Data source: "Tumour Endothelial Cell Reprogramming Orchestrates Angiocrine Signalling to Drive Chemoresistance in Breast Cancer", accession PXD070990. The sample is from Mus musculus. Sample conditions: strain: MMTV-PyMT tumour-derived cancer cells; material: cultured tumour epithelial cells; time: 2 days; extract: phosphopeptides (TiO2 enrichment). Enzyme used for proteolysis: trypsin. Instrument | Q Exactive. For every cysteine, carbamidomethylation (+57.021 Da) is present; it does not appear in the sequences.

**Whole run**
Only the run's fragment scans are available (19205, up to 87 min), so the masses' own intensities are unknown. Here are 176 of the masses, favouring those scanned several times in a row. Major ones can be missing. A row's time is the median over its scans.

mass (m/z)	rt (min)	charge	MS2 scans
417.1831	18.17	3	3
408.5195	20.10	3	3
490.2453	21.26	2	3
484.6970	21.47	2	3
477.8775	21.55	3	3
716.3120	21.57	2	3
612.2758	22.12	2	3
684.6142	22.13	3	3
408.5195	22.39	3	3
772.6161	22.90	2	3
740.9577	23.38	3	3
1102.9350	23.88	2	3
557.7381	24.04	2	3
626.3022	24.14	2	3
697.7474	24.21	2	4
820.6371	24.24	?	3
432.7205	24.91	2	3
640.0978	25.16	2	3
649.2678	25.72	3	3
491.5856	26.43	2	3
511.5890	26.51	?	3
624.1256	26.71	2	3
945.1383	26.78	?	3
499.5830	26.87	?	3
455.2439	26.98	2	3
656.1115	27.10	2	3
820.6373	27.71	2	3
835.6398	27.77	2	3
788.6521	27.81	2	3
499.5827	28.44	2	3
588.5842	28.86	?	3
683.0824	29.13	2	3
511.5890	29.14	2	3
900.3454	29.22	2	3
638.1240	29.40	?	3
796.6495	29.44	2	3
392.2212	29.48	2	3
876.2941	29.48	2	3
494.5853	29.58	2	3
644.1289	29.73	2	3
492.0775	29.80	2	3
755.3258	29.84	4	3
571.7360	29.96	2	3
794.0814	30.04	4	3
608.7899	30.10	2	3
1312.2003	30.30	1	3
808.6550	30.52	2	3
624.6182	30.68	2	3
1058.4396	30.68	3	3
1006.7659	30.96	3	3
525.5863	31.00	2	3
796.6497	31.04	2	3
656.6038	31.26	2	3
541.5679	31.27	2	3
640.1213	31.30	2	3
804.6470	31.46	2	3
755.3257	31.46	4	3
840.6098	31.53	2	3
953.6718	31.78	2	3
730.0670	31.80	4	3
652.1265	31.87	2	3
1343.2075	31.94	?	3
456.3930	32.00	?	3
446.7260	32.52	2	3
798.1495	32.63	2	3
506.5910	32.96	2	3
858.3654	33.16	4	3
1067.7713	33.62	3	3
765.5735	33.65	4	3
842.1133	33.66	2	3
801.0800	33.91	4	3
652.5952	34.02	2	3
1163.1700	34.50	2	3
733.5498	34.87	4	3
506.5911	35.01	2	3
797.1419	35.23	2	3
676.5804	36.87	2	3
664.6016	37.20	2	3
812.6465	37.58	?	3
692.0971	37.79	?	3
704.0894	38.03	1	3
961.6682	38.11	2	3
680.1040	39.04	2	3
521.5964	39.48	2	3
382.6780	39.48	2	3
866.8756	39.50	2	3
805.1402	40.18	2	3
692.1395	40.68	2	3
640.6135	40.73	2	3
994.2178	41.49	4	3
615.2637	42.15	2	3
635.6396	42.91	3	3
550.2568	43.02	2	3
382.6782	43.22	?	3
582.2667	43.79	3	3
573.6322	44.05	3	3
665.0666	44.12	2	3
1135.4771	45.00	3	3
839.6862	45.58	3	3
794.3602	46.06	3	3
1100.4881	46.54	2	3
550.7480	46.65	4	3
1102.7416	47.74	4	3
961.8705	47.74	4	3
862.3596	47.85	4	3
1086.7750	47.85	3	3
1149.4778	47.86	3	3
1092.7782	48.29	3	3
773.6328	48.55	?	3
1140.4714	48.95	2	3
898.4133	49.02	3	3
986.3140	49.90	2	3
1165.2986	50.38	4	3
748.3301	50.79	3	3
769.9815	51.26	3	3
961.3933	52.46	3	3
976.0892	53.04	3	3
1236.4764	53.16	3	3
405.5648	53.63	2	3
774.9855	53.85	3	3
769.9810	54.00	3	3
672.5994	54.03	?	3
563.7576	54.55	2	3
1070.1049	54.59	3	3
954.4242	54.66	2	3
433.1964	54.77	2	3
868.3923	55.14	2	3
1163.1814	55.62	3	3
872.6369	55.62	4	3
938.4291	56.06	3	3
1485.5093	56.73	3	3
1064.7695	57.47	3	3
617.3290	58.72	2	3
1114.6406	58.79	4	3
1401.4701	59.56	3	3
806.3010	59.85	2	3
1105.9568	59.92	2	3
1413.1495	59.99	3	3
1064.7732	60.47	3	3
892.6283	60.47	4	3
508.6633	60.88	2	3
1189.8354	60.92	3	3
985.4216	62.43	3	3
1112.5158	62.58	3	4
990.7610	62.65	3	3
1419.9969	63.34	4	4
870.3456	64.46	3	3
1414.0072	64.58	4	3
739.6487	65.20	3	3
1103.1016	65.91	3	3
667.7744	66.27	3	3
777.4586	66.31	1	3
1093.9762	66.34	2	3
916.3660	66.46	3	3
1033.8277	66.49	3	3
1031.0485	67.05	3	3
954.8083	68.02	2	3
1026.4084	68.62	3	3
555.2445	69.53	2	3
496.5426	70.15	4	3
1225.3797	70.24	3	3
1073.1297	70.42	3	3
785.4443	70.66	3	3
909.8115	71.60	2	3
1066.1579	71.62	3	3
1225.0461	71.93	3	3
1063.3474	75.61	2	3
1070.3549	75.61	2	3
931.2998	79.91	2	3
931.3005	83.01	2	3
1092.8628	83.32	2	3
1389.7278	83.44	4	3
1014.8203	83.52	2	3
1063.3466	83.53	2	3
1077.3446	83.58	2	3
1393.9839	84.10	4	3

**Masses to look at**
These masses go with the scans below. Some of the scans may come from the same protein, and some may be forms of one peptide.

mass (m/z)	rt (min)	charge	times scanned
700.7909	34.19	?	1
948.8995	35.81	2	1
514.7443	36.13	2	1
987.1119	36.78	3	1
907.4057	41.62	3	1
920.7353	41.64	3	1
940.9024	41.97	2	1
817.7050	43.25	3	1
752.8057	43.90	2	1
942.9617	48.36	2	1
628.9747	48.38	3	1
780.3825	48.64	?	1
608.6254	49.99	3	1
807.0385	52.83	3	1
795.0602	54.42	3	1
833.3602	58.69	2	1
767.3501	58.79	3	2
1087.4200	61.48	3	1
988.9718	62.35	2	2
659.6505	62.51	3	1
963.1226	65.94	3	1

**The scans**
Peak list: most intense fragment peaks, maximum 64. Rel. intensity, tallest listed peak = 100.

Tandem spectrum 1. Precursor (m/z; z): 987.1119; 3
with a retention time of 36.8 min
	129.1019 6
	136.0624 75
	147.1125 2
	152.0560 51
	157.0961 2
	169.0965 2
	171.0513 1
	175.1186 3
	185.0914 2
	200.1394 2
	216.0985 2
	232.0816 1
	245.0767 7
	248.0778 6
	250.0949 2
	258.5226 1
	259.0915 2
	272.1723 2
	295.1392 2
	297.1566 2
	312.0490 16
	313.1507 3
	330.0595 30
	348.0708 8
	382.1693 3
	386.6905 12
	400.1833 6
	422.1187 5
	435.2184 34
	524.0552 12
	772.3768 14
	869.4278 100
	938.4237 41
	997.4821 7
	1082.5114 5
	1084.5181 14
Suggested sequence: AKDQPDGTSLSPAQS[+79.9663]PSQSQPPAACTPR 35%; or AKDQPDGTSLS[+79.9663]PAQSPSQSQPPAACTPR 35%; or AKDQPDGTS[+79.9663]LSPAQSPSQSQPPAACTPR 10%; or AKDQPDGTSLSPAQSPS[+79.9663]QSQPPAACTPR 5%; or another sequence or form 15%
The fragments leave the site open.
Interpreted peaks for the first candidate:
157.0961: int(SP-28)
169.0965: int(PA)
175.1186: y1
185.0914: int(SP)
200.1394: b2
216.0985: int(SQ)
272.1723: y2
295.1392: int(PSQ-18)
297.1566: b3-18
313.1507: int(PSQ)
386.6905: y7^2
400.1833: int(PSQS)
435.2184: y8^2
772.3768: y7
869.4278: y8
997.4821: y9
1082.5114: b11-18
1084.5181: y10

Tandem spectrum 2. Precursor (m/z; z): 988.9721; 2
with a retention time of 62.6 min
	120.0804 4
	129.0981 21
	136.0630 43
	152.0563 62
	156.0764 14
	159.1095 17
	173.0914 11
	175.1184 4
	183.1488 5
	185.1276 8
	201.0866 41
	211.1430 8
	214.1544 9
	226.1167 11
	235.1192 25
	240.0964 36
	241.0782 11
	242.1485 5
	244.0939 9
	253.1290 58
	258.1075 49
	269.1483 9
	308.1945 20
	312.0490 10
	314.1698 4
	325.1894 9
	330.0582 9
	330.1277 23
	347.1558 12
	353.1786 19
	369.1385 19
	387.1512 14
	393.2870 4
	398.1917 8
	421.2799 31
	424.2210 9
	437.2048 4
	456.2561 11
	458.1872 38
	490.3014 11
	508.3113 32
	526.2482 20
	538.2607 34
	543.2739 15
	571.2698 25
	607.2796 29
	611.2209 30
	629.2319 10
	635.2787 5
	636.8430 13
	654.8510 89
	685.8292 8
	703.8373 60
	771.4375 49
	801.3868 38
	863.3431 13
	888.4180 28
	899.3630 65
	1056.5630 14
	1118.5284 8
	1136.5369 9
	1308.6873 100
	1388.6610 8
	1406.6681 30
Suggested sequence: AEEQLPPLLSPPS[+79.9663]PSTPH 95%
Interpreted peaks:
156.0764: y1
173.0914: a2
183.1488: int(LP-28)
201.0866: b2
211.1430: int(LP)
214.1544: int(QL-28)
235.1192: y2-18
240.0964: int(EQ-18)
242.1485: int(QL)
253.1290: y2
258.1075: int(EQ)
308.1945: int(LPP)
330.1277: b3
369.1385: int(EEQ-18)
387.1512: int(EEQ)
421.2799: int(LPPL)
458.1872: b4
508.3113: int(PPLLS)
538.2607: y5
543.2739: a5
571.2698: b5
607.2796: y6-98
654.8510: y13-98^2
703.8373: y13^2
801.3868: y8-98
888.4180: y9-98
899.3630: y8
1308.6873: y13-98
1388.6610: y13-18
1406.6681: y13

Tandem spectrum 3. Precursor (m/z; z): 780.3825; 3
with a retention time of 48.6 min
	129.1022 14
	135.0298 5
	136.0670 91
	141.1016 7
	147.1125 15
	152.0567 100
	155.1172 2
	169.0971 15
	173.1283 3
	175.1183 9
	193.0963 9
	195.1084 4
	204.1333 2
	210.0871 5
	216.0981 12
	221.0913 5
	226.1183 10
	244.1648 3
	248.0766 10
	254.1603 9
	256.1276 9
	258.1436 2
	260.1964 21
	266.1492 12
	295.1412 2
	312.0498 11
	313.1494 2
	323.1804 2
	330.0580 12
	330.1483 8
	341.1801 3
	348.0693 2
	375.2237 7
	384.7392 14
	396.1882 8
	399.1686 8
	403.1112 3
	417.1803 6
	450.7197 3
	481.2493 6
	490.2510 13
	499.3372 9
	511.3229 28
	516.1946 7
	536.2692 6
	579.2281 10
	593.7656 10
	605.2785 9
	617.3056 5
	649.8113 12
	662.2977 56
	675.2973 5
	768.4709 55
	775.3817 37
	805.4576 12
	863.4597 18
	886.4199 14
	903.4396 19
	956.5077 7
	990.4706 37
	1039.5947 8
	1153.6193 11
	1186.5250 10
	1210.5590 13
Suggested sequence: S[+79.9663]LM[+15.9949]SVSGIESVNGDVPATPVKR 90%
Interpreted peaks:
175.1183: y1
330.1483: b3-98
384.7392: y7^2
417.1803: b4-98
499.3372: y4
768.4709: y7
863.4597: y17^2
956.5077: y19^2
1039.5947: y10
1153.6193: y11

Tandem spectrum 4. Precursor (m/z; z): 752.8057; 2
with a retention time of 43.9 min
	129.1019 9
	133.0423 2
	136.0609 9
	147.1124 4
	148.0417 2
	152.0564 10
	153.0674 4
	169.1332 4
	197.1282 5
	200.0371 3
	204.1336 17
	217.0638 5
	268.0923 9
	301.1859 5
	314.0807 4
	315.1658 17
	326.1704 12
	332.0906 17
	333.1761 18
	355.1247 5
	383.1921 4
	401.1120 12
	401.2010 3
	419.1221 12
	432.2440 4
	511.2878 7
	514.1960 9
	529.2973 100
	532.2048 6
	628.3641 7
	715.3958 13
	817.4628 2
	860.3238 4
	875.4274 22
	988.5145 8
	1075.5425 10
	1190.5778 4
Suggested sequence: S[+79.9663]M[+15.9949]DSLCSVPVEGK 99%
Interpreted peaks:
129.1019: y1-18
133.0423: C(cam) immonium
147.1124: y1
169.1332: int(VP-28)
197.1282: int(VP)
204.1336: y2
217.0638: b2-98
315.1658: y3-18
326.1704: int(PVE)
332.0906: b3-98
333.1761: y3
383.1921: int(PVEG)
419.1221: b4-98
432.2440: y4
511.2878: y5-18
529.2973: y5
532.2048: b5-98
628.3641: y6
715.3958: y7
875.4274: y8
988.5145: y9
1075.5425: y10
1190.5778: y11

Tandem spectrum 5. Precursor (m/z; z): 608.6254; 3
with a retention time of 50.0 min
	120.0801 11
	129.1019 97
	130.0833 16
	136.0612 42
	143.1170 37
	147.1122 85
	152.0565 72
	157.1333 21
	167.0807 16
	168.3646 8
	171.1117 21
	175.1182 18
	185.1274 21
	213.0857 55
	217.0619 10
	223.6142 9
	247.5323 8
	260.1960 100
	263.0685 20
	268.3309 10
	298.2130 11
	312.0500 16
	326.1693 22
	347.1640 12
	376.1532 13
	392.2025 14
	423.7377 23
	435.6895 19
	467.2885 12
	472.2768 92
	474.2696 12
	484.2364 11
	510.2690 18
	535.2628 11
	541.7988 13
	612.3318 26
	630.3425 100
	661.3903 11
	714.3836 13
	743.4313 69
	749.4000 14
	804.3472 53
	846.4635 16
Suggested sequence: M[+15.9949]DIDRS[+79.9663]PGLLGTPDLK 99%
Interpreted peaks:
129.1019: y1-18
143.1170: int(GL-28)
147.1122: y1
171.1117: int(GL)
213.0857: int(PD)
260.1960: y2
263.0685: b2
326.1693: int(PDL)
376.1532: b3
435.6895: b8-98^2
472.2768: y4
612.3318: y6-18
630.3425: y6
743.4313: y7

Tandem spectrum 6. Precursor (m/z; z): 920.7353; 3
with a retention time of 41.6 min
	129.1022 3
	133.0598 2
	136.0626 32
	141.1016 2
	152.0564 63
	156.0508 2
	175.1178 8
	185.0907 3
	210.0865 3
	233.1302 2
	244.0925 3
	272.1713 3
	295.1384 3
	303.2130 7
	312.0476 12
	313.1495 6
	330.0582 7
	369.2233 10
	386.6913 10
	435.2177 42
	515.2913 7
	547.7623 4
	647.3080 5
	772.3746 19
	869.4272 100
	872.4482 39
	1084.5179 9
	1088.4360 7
Suggested sequence: DQPDGTSLSPAQS[+79.9663]PSQSQPPAACTPR 25%; or DQPDGTSLS[+79.9663]PAQSPSQSQPPAACTPR 20%; or DQPDGTSLSPAQSPS[+79.9663]QSQPPAACTPR 5%; or DQPDGTS[+79.9663]LSPAQSPSQSQPPAACTPR 5%; or another sequence or form 45%
The fragments leave the site open.
Interpreted peaks for the first candidate:
175.1178: y1
185.0907: int(SP)
244.0925: b2
272.1713: y2
313.1495: a3
386.6913: y7^2
435.2177: y8^2
772.3746: y7
869.4272: y8
1084.5179: y10

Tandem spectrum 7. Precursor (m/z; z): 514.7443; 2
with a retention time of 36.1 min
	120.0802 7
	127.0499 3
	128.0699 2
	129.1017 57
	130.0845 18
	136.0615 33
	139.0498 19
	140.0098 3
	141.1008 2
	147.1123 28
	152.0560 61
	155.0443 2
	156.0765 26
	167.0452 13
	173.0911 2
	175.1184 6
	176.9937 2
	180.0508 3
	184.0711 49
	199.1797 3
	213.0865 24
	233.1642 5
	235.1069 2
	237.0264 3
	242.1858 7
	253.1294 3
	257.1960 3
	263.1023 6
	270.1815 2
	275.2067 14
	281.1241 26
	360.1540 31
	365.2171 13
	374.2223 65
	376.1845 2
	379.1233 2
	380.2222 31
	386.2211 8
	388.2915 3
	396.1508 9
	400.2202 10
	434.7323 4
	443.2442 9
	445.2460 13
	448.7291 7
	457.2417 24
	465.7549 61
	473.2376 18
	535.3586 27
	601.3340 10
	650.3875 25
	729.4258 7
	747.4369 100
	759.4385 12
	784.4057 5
Suggested sequence: S[+79.9663]NPDFLKK 99%
Interpreted peaks:
120.0802: F immonium
129.1017: y1-18
130.0845: y1-17
140.0098: a1
147.1123: y1
184.0711: b2-98
213.0865: int(PD)
235.1069: int(DF-28)
242.1858: int(LK)
257.1960: y2-18
263.1023: int(DF)
275.2067: y2
281.1241: b3-98
360.1540: int(PDF)
365.2171: y6-18^2
374.2223: y6^2
376.1845: int(DFL)
388.2915: y3
396.1508: b4-98
465.7549: p-98^2
473.2376: int(PDFL)
535.3586: y4
601.3340: int(PDFLK)
650.3875: y5
729.4258: y6-18
747.4369: y6

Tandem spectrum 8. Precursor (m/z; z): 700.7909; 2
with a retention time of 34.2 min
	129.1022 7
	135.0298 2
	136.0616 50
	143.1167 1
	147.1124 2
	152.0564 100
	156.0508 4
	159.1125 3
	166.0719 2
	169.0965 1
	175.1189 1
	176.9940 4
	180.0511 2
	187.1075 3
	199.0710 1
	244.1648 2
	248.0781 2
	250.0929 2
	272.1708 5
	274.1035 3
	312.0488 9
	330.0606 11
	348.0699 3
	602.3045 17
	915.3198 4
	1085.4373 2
Suggested sequence: VSEGLDGCAS[+79.9663]PTK 80%; or VSEGLDGCASPT[+79.9663]K 10%
The fragments leave the site open.
Interpreted peaks for the first candidate:
129.1022: y1-18
147.1124: y1
159.1125: a2
169.0965: b2-18
187.1075: b2
915.3198: y8
1085.4373: y10

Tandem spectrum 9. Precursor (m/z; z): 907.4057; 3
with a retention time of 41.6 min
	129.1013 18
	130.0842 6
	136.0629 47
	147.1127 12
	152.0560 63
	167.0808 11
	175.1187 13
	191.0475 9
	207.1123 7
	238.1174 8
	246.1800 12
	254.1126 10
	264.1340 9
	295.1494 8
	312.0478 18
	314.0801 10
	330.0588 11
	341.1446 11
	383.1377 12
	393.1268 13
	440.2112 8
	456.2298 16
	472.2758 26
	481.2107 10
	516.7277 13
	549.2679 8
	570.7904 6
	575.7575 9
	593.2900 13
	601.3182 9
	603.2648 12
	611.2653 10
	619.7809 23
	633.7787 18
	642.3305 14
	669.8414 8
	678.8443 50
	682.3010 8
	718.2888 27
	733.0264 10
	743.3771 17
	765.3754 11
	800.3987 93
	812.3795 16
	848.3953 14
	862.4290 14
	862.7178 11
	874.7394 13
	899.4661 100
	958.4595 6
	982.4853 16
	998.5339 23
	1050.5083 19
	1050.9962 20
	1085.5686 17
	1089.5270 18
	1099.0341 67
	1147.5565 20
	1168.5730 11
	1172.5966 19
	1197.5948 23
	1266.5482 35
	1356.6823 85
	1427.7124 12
Suggested sequence: S[+79.9663]RS[+79.9663]PLDKDAYAPSSSVVGTSVGSHR 99%
Interpreted peaks:
175.1187: y1
295.1494: y2-17
393.1268: b3-98
456.2298: y4
481.2107: b8-98^2
516.7277: b9-98^2
603.2648: b5-98
633.7787: b11-98^2
642.3305: y6
669.8414: y14-18^2
678.8443: y14^2
682.3010: b12-98^2
718.2888: b6-98
743.3771: y7
800.3987: y8
874.7394: p-98^3
899.4661: y9
998.5339: y10
1085.5686: y11
1172.5966: y12
1266.5482: b11-98
1356.6823: y14
1427.7124: y15

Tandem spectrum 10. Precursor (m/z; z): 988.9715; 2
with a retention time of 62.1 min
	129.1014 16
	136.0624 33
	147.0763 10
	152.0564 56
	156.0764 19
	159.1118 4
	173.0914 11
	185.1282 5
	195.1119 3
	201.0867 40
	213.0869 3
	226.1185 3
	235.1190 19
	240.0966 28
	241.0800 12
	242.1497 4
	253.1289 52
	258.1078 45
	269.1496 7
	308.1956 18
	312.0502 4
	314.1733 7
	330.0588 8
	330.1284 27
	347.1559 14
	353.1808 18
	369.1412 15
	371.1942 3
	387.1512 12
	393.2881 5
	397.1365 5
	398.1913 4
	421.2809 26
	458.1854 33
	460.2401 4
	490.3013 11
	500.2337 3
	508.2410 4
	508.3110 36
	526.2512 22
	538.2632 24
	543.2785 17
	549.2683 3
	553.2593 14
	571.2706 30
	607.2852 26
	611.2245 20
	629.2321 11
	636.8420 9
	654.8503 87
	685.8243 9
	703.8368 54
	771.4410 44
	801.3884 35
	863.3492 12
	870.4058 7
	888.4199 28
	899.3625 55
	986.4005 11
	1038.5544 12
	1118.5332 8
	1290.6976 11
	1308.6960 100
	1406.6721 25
Same precursor as scan 2. The peaks in common include scan 2's b4, b5, y1, y2, y5, y8, y13 and y13^2.
Suggested sequence: AEEQLPPLLSPPS[+79.9663]PSTPH 95%
Interpreted peaks:
156.0764: y1
173.0914: a2
195.1119: int(PP)
201.0867: b2
235.1190: y2-18
240.0966: int(EQ-18)
242.1497: int(QL)
253.1289: y2
258.1078: int(EQ)
308.1956: int(LPP)
330.1284: b3
353.1808: int(EQL-18)
369.1412: int(EEQ-18)
371.1942: int(EQL)
387.1512: int(EEQ)
421.2809: int(LPPL)
458.1854: b4
500.2337: int(EEQL)
508.3110: int(PPLLS)
538.2632: y5
543.2785: a5
553.2593: b5-18
571.2706: b5
607.2852: y6-98
654.8503: y13-98^2
703.8368: y13^2
801.3884: y8-98
888.4199: y9-98
899.3625: y8
986.4005: y9
1308.6960: y13-98
1406.6721: y13

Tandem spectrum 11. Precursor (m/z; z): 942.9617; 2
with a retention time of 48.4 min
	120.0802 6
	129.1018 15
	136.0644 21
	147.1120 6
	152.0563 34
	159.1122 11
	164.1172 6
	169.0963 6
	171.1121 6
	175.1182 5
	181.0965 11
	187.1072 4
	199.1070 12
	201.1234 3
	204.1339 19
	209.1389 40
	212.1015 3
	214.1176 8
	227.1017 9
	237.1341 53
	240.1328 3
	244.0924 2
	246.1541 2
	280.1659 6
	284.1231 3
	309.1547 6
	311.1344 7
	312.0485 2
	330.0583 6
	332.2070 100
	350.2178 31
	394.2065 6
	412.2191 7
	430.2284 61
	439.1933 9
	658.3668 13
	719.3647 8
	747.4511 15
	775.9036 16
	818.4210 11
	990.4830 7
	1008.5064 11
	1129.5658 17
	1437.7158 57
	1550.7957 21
Suggested sequence: HVLPAS[+79.9663]APDVTSSLPEGK 90%
Interpreted peaks:
129.1018: y1-18
147.1120: y1
169.0963: int(PA)
187.1072: y2-17
199.1070: int(PE-28)
201.1234: int(VT)
204.1339: y2
209.1389: a2
227.1017: int(PE)
237.1341: b2
284.1231: int(APD)
332.2070: b3-18
350.2178: b3
412.2191: y4-18
430.2284: y4
658.3668: b7-98
719.3647: y15-98^2
775.9036: y16-98^2
818.4210: y8
1129.5658: y11
1437.7158: y15-98
1550.7957: y16-98

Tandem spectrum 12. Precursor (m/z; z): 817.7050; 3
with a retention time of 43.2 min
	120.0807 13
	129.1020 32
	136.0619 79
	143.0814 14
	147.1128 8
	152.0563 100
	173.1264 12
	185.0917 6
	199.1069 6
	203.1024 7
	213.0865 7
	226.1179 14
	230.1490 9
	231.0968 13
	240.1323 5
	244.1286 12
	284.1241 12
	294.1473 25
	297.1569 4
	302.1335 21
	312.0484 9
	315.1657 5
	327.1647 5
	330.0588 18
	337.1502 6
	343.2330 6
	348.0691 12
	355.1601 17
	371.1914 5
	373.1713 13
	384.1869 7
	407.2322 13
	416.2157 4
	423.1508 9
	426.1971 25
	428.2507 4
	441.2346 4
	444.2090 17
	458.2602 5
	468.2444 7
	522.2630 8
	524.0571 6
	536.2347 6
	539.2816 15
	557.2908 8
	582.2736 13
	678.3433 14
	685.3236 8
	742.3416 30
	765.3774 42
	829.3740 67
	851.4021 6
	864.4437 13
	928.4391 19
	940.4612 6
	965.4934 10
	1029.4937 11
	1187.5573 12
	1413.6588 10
Suggested sequence: AATEALGEKS[+79.9663]PEGTTVSGYDIM[+15.9949]K 99%
Interpreted peaks:
129.1020: y1-18
143.0814: b2
147.1128: y1
226.1179: b3-18
230.1490: y2-64
244.1286: b3
284.1241: int(PEG)
294.1473: y2
297.1569: int(GEK-18)
302.1335: int(ATE)
315.1657: int(GEK)
343.2330: y3-64
355.1601: b4-18
371.1914: int(EALG)
373.1713: b4
407.2322: y3
416.2157: a5
423.1508: int(SGYD)
426.1971: b5-18
428.2507: int(LGEK)
444.2090: b5
458.2602: y4-64
522.2630: y4
539.2816: b6-18
557.2908: b6
678.3433: y6-64
685.3236: y5
742.3416: y6
765.3774: y7-64
829.3740: y7
864.4437: y8-64
928.4391: y8
940.4612: b10-98
965.4934: y9-64
1029.4937: y9
1187.5573: y11
1413.6588: y13

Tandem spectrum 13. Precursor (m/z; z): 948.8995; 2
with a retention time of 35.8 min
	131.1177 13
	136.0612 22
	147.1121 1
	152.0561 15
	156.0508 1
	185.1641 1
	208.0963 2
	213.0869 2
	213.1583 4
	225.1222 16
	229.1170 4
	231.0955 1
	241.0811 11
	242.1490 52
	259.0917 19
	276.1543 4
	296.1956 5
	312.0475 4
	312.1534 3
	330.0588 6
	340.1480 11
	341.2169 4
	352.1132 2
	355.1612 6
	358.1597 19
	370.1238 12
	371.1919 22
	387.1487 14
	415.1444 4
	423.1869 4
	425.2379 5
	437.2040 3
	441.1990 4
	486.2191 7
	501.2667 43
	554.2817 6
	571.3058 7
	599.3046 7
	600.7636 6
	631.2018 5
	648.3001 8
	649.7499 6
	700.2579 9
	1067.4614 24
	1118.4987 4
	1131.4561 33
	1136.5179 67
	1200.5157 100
Suggested sequence: LQEEVPS[+79.9663]EEQM[+15.9949]PQEK 99%
Interpreted peaks:
147.1121: y1
225.1222: b2-17
229.1170: int(EV)
231.0955: int(EE-28)
241.0811: int(EE-18)
242.1490: b2
259.0917: int(EE)
276.1543: y2
340.1480: int(EEV-18)
355.1612: int(PQE)
358.1597: int(EEV)
371.1919: b3
387.1487: int(QEE)
486.2191: int(QEEV)
501.2667: y4
571.3058: a5
599.3046: b5
600.7636: y10-98^2
648.3001: y5
649.7499: y10^2
1200.5157: y10-98

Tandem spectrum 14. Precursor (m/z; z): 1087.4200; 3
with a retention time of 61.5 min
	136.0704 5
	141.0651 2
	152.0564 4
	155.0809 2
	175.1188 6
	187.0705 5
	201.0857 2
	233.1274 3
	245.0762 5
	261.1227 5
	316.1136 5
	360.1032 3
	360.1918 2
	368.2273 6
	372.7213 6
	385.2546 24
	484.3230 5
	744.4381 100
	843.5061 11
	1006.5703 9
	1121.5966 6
Suggested sequence: ADEATAGGS[+79.9663]RS[+79.9663]EDEDEDDEDYVPYVPLR 35%; or ADEAT[+79.9663]AGGSRS[+79.9663]EDEDEDDEDYVPYVPLR 25%; or ADEAT[+79.9663]AGGS[+79.9663]RSEDEDEDDEDYVPYVPLR 25%
The fragments leave the site open.
Interpreted peaks for the first candidate:
175.1188: y1
187.0705: b2
201.0857: int(EA)
233.1274: int(PY-28)
245.0762: int(DE)
261.1227: int(PY)
316.1136: b3
360.1032: int(DED)
360.1918: int(YVP)
368.2273: y3-17
372.7213: y6^2
385.2546: y3
484.3230: y4
744.4381: y6
843.5061: y7
1006.5703: y8
1121.5966: y9

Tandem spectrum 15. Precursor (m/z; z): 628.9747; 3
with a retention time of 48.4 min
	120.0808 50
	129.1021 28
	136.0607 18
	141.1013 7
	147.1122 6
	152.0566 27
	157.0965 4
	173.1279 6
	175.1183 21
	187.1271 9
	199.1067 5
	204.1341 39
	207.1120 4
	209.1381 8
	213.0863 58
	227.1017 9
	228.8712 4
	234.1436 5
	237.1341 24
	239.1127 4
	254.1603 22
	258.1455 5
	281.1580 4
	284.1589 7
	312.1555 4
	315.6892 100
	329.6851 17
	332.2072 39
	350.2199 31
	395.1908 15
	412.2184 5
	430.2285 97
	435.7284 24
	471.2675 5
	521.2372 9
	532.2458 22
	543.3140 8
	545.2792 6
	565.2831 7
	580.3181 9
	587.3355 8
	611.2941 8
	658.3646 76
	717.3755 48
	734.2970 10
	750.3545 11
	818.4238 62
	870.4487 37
The same neutral mass as scan 11, at another charge and at about the same time. Shared peaks include scan 11's b2, b3, y1, y2, y4 and y8.
Suggested sequence: HVLPAS[+79.9663]APDVTSSLPEGK 99%
Interpreted peaks:
129.1021: y1-18
147.1122: y1
199.1067: int(PE-28)
204.1341: y2
209.1381: a2
213.0863: int(PD)
227.1017: int(PE)
237.1341: b2
312.1555: int(PDV)
329.6851: b7-98^2
332.2072: b3-18
350.2199: b3
412.2184: y4-18
430.2285: y4
435.7284: b9-98^2
543.3140: y5
658.3646: b7-98
717.3755: y7
818.4238: y8
870.4487: b9-98

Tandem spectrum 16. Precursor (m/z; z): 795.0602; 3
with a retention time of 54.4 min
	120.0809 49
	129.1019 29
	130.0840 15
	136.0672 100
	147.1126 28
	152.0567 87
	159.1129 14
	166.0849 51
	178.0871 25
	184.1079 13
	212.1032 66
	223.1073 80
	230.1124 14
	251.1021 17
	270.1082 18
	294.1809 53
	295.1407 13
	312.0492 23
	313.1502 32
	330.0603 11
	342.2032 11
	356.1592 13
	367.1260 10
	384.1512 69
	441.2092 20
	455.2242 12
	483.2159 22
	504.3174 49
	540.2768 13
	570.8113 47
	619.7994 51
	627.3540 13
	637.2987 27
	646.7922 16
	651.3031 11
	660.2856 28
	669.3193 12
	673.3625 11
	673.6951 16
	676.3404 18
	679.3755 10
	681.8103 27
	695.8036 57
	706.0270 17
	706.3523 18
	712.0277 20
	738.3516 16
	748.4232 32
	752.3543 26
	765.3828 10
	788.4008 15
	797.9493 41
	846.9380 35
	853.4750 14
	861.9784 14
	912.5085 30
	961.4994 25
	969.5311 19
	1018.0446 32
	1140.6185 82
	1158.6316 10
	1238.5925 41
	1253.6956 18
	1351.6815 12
Suggested sequence: YSPNTQVEILPQGRES[+79.9663]PIFK 99%
Interpreted peaks:
120.0809: F immonium
129.1019: y1-18
130.0840: y1-17
147.1126: y1
184.1079: int(PN-28)
212.1032: int(PN)
223.1073: a2
230.1124: int(TQ)
251.1021: b2
294.1809: y2
295.1407: int(PNT-18)
313.1502: int(PNT)
342.2032: int(VEI)
441.2092: int(PNTQ)
504.3174: y4
540.2768: int(PNTQV)
570.8113: y10-98^2
619.7994: y10^2
627.3540: y11-98^2
669.3193: int(PNTQVE)
676.3404: y11^2
748.4232: y13-98^2
788.4008: y13-18^2
797.9493: y14-98^2
846.9380: y14^2
861.9784: y15-98^2
912.5085: y16-98^2
961.4994: y16^2
969.5311: y17-98^2
1018.0446: y18-98^2
1140.6185: y10-98
1238.5925: y10
1253.6956: y11-98
1351.6815: y11

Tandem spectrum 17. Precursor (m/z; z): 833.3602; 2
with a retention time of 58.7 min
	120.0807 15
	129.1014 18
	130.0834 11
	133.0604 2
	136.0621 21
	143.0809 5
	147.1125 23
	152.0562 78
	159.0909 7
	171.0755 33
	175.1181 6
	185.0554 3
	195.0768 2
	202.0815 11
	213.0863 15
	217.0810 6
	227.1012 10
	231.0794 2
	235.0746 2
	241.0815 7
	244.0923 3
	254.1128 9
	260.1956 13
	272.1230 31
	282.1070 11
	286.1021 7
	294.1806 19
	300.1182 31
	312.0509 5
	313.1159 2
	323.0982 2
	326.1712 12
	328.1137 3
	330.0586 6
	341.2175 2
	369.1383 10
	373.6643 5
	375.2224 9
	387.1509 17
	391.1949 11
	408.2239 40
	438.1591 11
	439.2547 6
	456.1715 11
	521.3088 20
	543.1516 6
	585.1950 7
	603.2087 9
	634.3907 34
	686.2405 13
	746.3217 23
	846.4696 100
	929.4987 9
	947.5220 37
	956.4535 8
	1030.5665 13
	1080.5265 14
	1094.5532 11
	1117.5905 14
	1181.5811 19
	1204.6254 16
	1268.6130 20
Suggested sequence: ST[+79.9663]ESSM[+15.9949]TPDLLNFK 55%; or S[+79.9663]TESSM[+15.9949]TPDLLNFK 45%
The fragments leave the site open.
Interpreted peaks for the first candidate:
120.0807: F immonium
129.1014: y1-18
147.1125: y1
171.0755: b2-98
213.0863: int(PD)
217.0810: int(ES)
235.0746: int(SM[+15.9949])
294.1806: y2
300.1182: b3-98
326.1712: int(PDL)
341.2175: int(LLN)
387.1509: b4-98
391.1949: y3-17
408.2239: y3
439.2547: int(PDLL)
521.3088: y4
634.3907: y5
846.4696: y7
929.4987: y8-18
947.5220: y8
1094.5532: y9
1117.5905: y10-64
1181.5811: y10
1204.6254: y11-64
1268.6130: y11

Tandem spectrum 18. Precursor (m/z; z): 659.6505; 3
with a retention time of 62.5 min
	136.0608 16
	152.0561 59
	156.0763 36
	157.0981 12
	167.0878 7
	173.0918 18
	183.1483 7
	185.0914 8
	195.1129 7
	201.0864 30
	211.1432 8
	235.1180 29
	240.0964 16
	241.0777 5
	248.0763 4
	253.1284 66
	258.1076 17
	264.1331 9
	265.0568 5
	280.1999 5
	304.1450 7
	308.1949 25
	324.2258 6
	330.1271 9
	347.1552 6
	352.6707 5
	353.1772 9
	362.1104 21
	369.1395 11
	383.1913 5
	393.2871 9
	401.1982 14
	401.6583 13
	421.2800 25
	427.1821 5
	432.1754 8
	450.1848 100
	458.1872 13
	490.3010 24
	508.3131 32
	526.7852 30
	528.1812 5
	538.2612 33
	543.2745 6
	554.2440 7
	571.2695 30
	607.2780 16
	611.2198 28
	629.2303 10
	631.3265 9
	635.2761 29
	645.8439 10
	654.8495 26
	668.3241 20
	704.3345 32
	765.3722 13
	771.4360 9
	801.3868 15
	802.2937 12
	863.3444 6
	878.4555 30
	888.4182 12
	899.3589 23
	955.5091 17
Same neutral mass as scan 2, in a different charge state and at about the same time. Shared peaks include scan 2's b2, b3, b4, b5, y1, y2, y5 and y8.
Suggested sequence: AEEQLPPLLSPPS[+79.9663]PSTPH 95%
Interpreted peaks:
156.0763: y1
157.0981: int(SP-28)
173.0918: a2
183.1483: int(LP-28)
185.0914: int(SP)
195.1129: int(PP)
201.0864: b2
211.1432: int(LP)
235.1180: y2-18
240.0964: int(EQ-18)
253.1284: y2
258.1076: int(EQ)
265.0568: int(PS[+79.9663])
304.1450: y6-98^2
308.1949: int(LPP)
324.2258: int(PLL)
330.1271: b3
352.6707: y7-98^2
362.1104: int(PPS[+79.9663])
383.1913: int(PSTP)
401.1982: y8-98^2
401.6583: y7^2
421.2800: int(LPPL)
450.1848: y8^2
458.1872: b4
508.3131: int(PPLLS)
538.2612: y5
543.2745: a5
554.2440: b5-17
571.2695: b5
607.2780: y6-98
654.8495: y13-98^2
668.3241: b6
704.3345: y7-98
765.3722: b7
801.3868: y8-98
878.4555: b8
888.4182: y9-98
899.3589: y8

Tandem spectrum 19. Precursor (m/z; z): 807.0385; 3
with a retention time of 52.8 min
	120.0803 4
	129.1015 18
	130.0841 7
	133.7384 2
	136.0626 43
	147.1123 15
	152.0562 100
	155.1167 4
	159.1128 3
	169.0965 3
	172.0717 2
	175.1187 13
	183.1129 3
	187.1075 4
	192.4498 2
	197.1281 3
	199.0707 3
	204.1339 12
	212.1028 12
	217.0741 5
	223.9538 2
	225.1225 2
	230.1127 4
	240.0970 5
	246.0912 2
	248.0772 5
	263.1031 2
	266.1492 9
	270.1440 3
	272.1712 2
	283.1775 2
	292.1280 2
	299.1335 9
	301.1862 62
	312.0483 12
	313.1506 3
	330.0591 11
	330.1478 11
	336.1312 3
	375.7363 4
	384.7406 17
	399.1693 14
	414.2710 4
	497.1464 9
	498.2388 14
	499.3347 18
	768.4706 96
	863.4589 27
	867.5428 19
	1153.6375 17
Relative to scan 3, the neutral mass is about 79.97 Da heavier. The peaks in common include scan 3's y1, y4, y7, y7^2, y11 and y17^2.
Suggested sequence: S[+79.9663]LM[+15.9949]S[+79.9663]VSGIESVNGDVPATPVKR 85%; or another sequence or form 15%
Interpreted peaks:
175.1187: y1
183.1129: b2-98
270.1440: int(PAT)
330.1478: b3-98
375.7363: y7-18^2
384.7406: y7^2
497.1464: b4-98
499.3347: y4
768.4706: y7
863.4589: y17^2
867.5428: y8
1153.6375: y11

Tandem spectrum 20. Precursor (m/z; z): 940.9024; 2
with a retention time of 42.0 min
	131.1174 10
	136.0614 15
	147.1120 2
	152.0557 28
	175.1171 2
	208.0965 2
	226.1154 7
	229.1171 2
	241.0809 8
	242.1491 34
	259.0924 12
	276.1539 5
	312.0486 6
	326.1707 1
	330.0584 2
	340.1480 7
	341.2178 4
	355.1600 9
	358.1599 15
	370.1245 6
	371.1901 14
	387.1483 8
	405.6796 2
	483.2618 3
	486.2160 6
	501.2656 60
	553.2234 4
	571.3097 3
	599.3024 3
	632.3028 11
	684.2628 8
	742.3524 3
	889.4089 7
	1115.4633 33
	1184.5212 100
Against scan 13, this peptide measures about 15.99 Da lighter. The peaks in common include that scan's b2, b3, b5, y1, y2 and y4. Moved by the same mass: that scan's y5 to 632.3028.
Suggested sequence: LQEEVPS[+79.9663]EEQMPQEK 99%
Interpreted peaks:
147.1120: y1
226.1154: int(PQ)
229.1171: int(EV)
241.0809: int(EE-18)
242.1491: b2
259.0924: int(EE)
276.1539: y2
326.1707: int(EVP)
340.1480: int(EEV-18)
355.1600: int(PQE)
358.1599: int(EEV)
371.1901: b3
387.1483: int(QEE)
486.2160: int(QEEV)
501.2656: y4
571.3097: a5
599.3024: b5
632.3028: y5
742.3524: y6-18
889.4089: y7
1184.5212: y10-98

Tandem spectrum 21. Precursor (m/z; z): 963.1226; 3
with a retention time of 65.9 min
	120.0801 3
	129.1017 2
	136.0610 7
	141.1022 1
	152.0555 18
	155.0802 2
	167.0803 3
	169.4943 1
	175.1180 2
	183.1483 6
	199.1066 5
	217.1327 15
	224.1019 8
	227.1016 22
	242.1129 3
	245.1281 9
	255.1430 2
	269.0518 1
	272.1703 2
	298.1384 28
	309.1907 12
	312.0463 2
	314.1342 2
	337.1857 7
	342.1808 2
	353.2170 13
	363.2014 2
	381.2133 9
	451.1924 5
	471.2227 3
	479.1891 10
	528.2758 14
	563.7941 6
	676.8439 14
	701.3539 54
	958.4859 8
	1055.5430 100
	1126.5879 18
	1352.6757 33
Suggested sequence: TS[+79.9663]PIPESSPAPFPFPEAPGSLPSSSAPR 85%; or another sequence or form 15%
Interpreted peaks:
120.0801: F immonium
155.0802: int(PG)
175.1180: y1
199.1066: int(PE-28)
217.1327: int(PF-28)
224.1019: int(PGS-18)
227.1016: int(PE)
242.1129: int(PGS)
245.1281: int(PF)
255.1430: y2-17
269.0518: b2
272.1703: y2
298.1384: int(PEA)
314.1342: int(PES)
342.1808: int(PFP)
381.2133: b4-98
451.1924: a4
471.2227: int(PFPE)
479.1891: b4
528.2758: y11^2
563.7941: y12^2
676.8439: y14^2
701.3539: y7
958.4859: y10
1055.5430: y11
1126.5879: y12
1352.6757: y14

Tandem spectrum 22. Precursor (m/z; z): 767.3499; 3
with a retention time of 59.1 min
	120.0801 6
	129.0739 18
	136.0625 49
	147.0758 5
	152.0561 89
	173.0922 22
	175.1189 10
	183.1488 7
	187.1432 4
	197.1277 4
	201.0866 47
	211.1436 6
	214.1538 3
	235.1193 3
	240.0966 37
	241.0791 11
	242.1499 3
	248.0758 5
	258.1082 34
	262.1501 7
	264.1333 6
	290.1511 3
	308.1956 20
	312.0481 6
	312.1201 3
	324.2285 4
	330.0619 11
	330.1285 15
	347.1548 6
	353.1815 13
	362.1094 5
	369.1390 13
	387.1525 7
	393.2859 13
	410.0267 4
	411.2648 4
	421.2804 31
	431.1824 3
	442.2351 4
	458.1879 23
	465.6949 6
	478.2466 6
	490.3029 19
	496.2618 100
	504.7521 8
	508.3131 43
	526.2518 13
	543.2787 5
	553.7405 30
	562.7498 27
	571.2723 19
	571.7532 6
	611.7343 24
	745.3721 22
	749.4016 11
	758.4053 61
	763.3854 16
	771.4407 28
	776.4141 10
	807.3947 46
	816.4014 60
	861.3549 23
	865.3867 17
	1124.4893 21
Against scan 18, the neutral mass is about 323.10 Da heavier. Recurring here: that scan's b2, b3, b4 and b5. Moved by the same mass, divided by the ion's charge: scan 18's y5 to 861.3549 (y7 here), y8^2 to 611.7343 (y10^2 here).
Suggested sequence: AEEQLPPLLSPPS[+79.9663]PST[+79.9663]PHSR 85%; or AEEQLPPLLSPPS[+79.9663]PS[+79.9663]TPHSR 10%
The fragments leave the site open.
Interpreted peaks for the first candidate:
173.0922: a2
175.1189: y1
201.0866: b2
262.1501: y2
290.1511: y5-98^2
308.1956: int(LPP)
312.1201: b3-18
324.2285: int(PLL)
330.1285: b3
362.1094: int(PPS[+79.9663])
369.1390: int(EEQ-18)
387.1525: int(EEQ)
421.2804: int(LPPL)
431.1824: y7^2
458.1879: b4
465.6949: y8-98^2
478.2466: y4-18
496.2618: y4
508.3131: int(PPLLS)
543.2787: a5
562.7498: y10-98^2
571.2723: b5
611.7343: y10^2
763.3854: y7-98
816.4014: y15-98^2
861.3549: y7
865.3867: y15^2
1124.4893: y10-98

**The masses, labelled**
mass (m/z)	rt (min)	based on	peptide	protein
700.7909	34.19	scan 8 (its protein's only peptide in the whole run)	VSEGLDGCAS[+79.9663]PTK (site uncertain)	Znf516 (rests on one peptide)
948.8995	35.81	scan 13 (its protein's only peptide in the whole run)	LQEEVPS[+79.9663]EEQM[+15.9949]PQEK	Golm1 (rests on one peptide)
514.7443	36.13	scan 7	S[+79.9663]NPDFLKK	Mprip
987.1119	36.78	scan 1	AKDQPDGTSLSPAQS[+79.9663]PSQSQPPAACTPR (site uncertain)	Mprip
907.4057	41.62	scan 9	S[+79.9663]RS[+79.9663]PLDKDAYAPSSSVVGTSVGSHR	Rbm15
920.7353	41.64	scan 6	DQPDGTSLSPAQS[+79.9663]PSQSQPPAACTPR (only a guess)	Mprip, if the peptide is right
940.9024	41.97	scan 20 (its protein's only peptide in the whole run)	LQEEVPS[+79.9663]EEQMPQEK	Golm1 (rests on one peptide)
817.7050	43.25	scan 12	AATEALGEKS[+79.9663]PEGTTVSGYDIM[+15.9949]K	Mprip
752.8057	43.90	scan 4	S[+79.9663]M[+15.9949]DSLCSVPVEGK	Arhgap31
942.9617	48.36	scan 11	HVLPAS[+79.9663]APDVTSSLPEGK	Mprip
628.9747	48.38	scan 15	HVLPAS[+79.9663]APDVTSSLPEGK	Mprip
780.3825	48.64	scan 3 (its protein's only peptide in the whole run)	S[+79.9663]LM[+15.9949]SVSGIESVNGDVPATPVKR	Rell1 (rests on one peptide)
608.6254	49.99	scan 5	M[+15.9949]DIDRS[+79.9663]PGLLGTPDLK	Mprip
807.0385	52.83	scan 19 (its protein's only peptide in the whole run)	S[+79.9663]LM[+15.9949]S[+79.9663]VSGIESVNGDVPATPVKR	Rell1 (rests on one peptide)
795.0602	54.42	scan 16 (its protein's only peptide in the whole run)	YSPNTQVEILPQGRES[+79.9663]PIFK	Capg (rests on one peptide)
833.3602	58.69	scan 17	ST[+79.9663]ESSM[+15.9949]TPDLLNFK (site uncertain)	Mprip
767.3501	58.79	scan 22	AEEQLPPLLSPPS[+79.9663]PST[+79.9663]PHSR (site uncertain)	Mprip
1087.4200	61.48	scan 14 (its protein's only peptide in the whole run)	ADEATAGGS[+79.9663]RS[+79.9663]EDEDEDDEDYVPYVPLR (site uncertain)	Ddx41 (rests on one peptide)
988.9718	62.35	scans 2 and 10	AEEQLPPLLSPPS[+79.9663]PSTPH	Mprip
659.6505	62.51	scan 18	AEEQLPPLLSPPS[+79.9663]PSTPH	Mprip
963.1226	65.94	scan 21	TS[+79.9663]PIPESSPAPFPFPEAPGSLPSSSAPR	Arhgap31

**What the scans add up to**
- Scans 1, 2, 5, 7, 10, 11, 12, 15, 17, 18 and 22: 8 peptides of Myosin phosphatase Rho-interacting protein (Mprip, P97434). These scans cover residues 211-238, 280-299, 376-389, 480-497, 612-627, 967-989 and 992-999 of its 1024 residues. Scan 6 may belong here too.
- Scans 4 and 21: 2 peptides of Rho GTPase-activating protein 31 (Arhgap31, A6X8Z5). These scans cover residues 343-355 and 666-693 of its 1425 residues.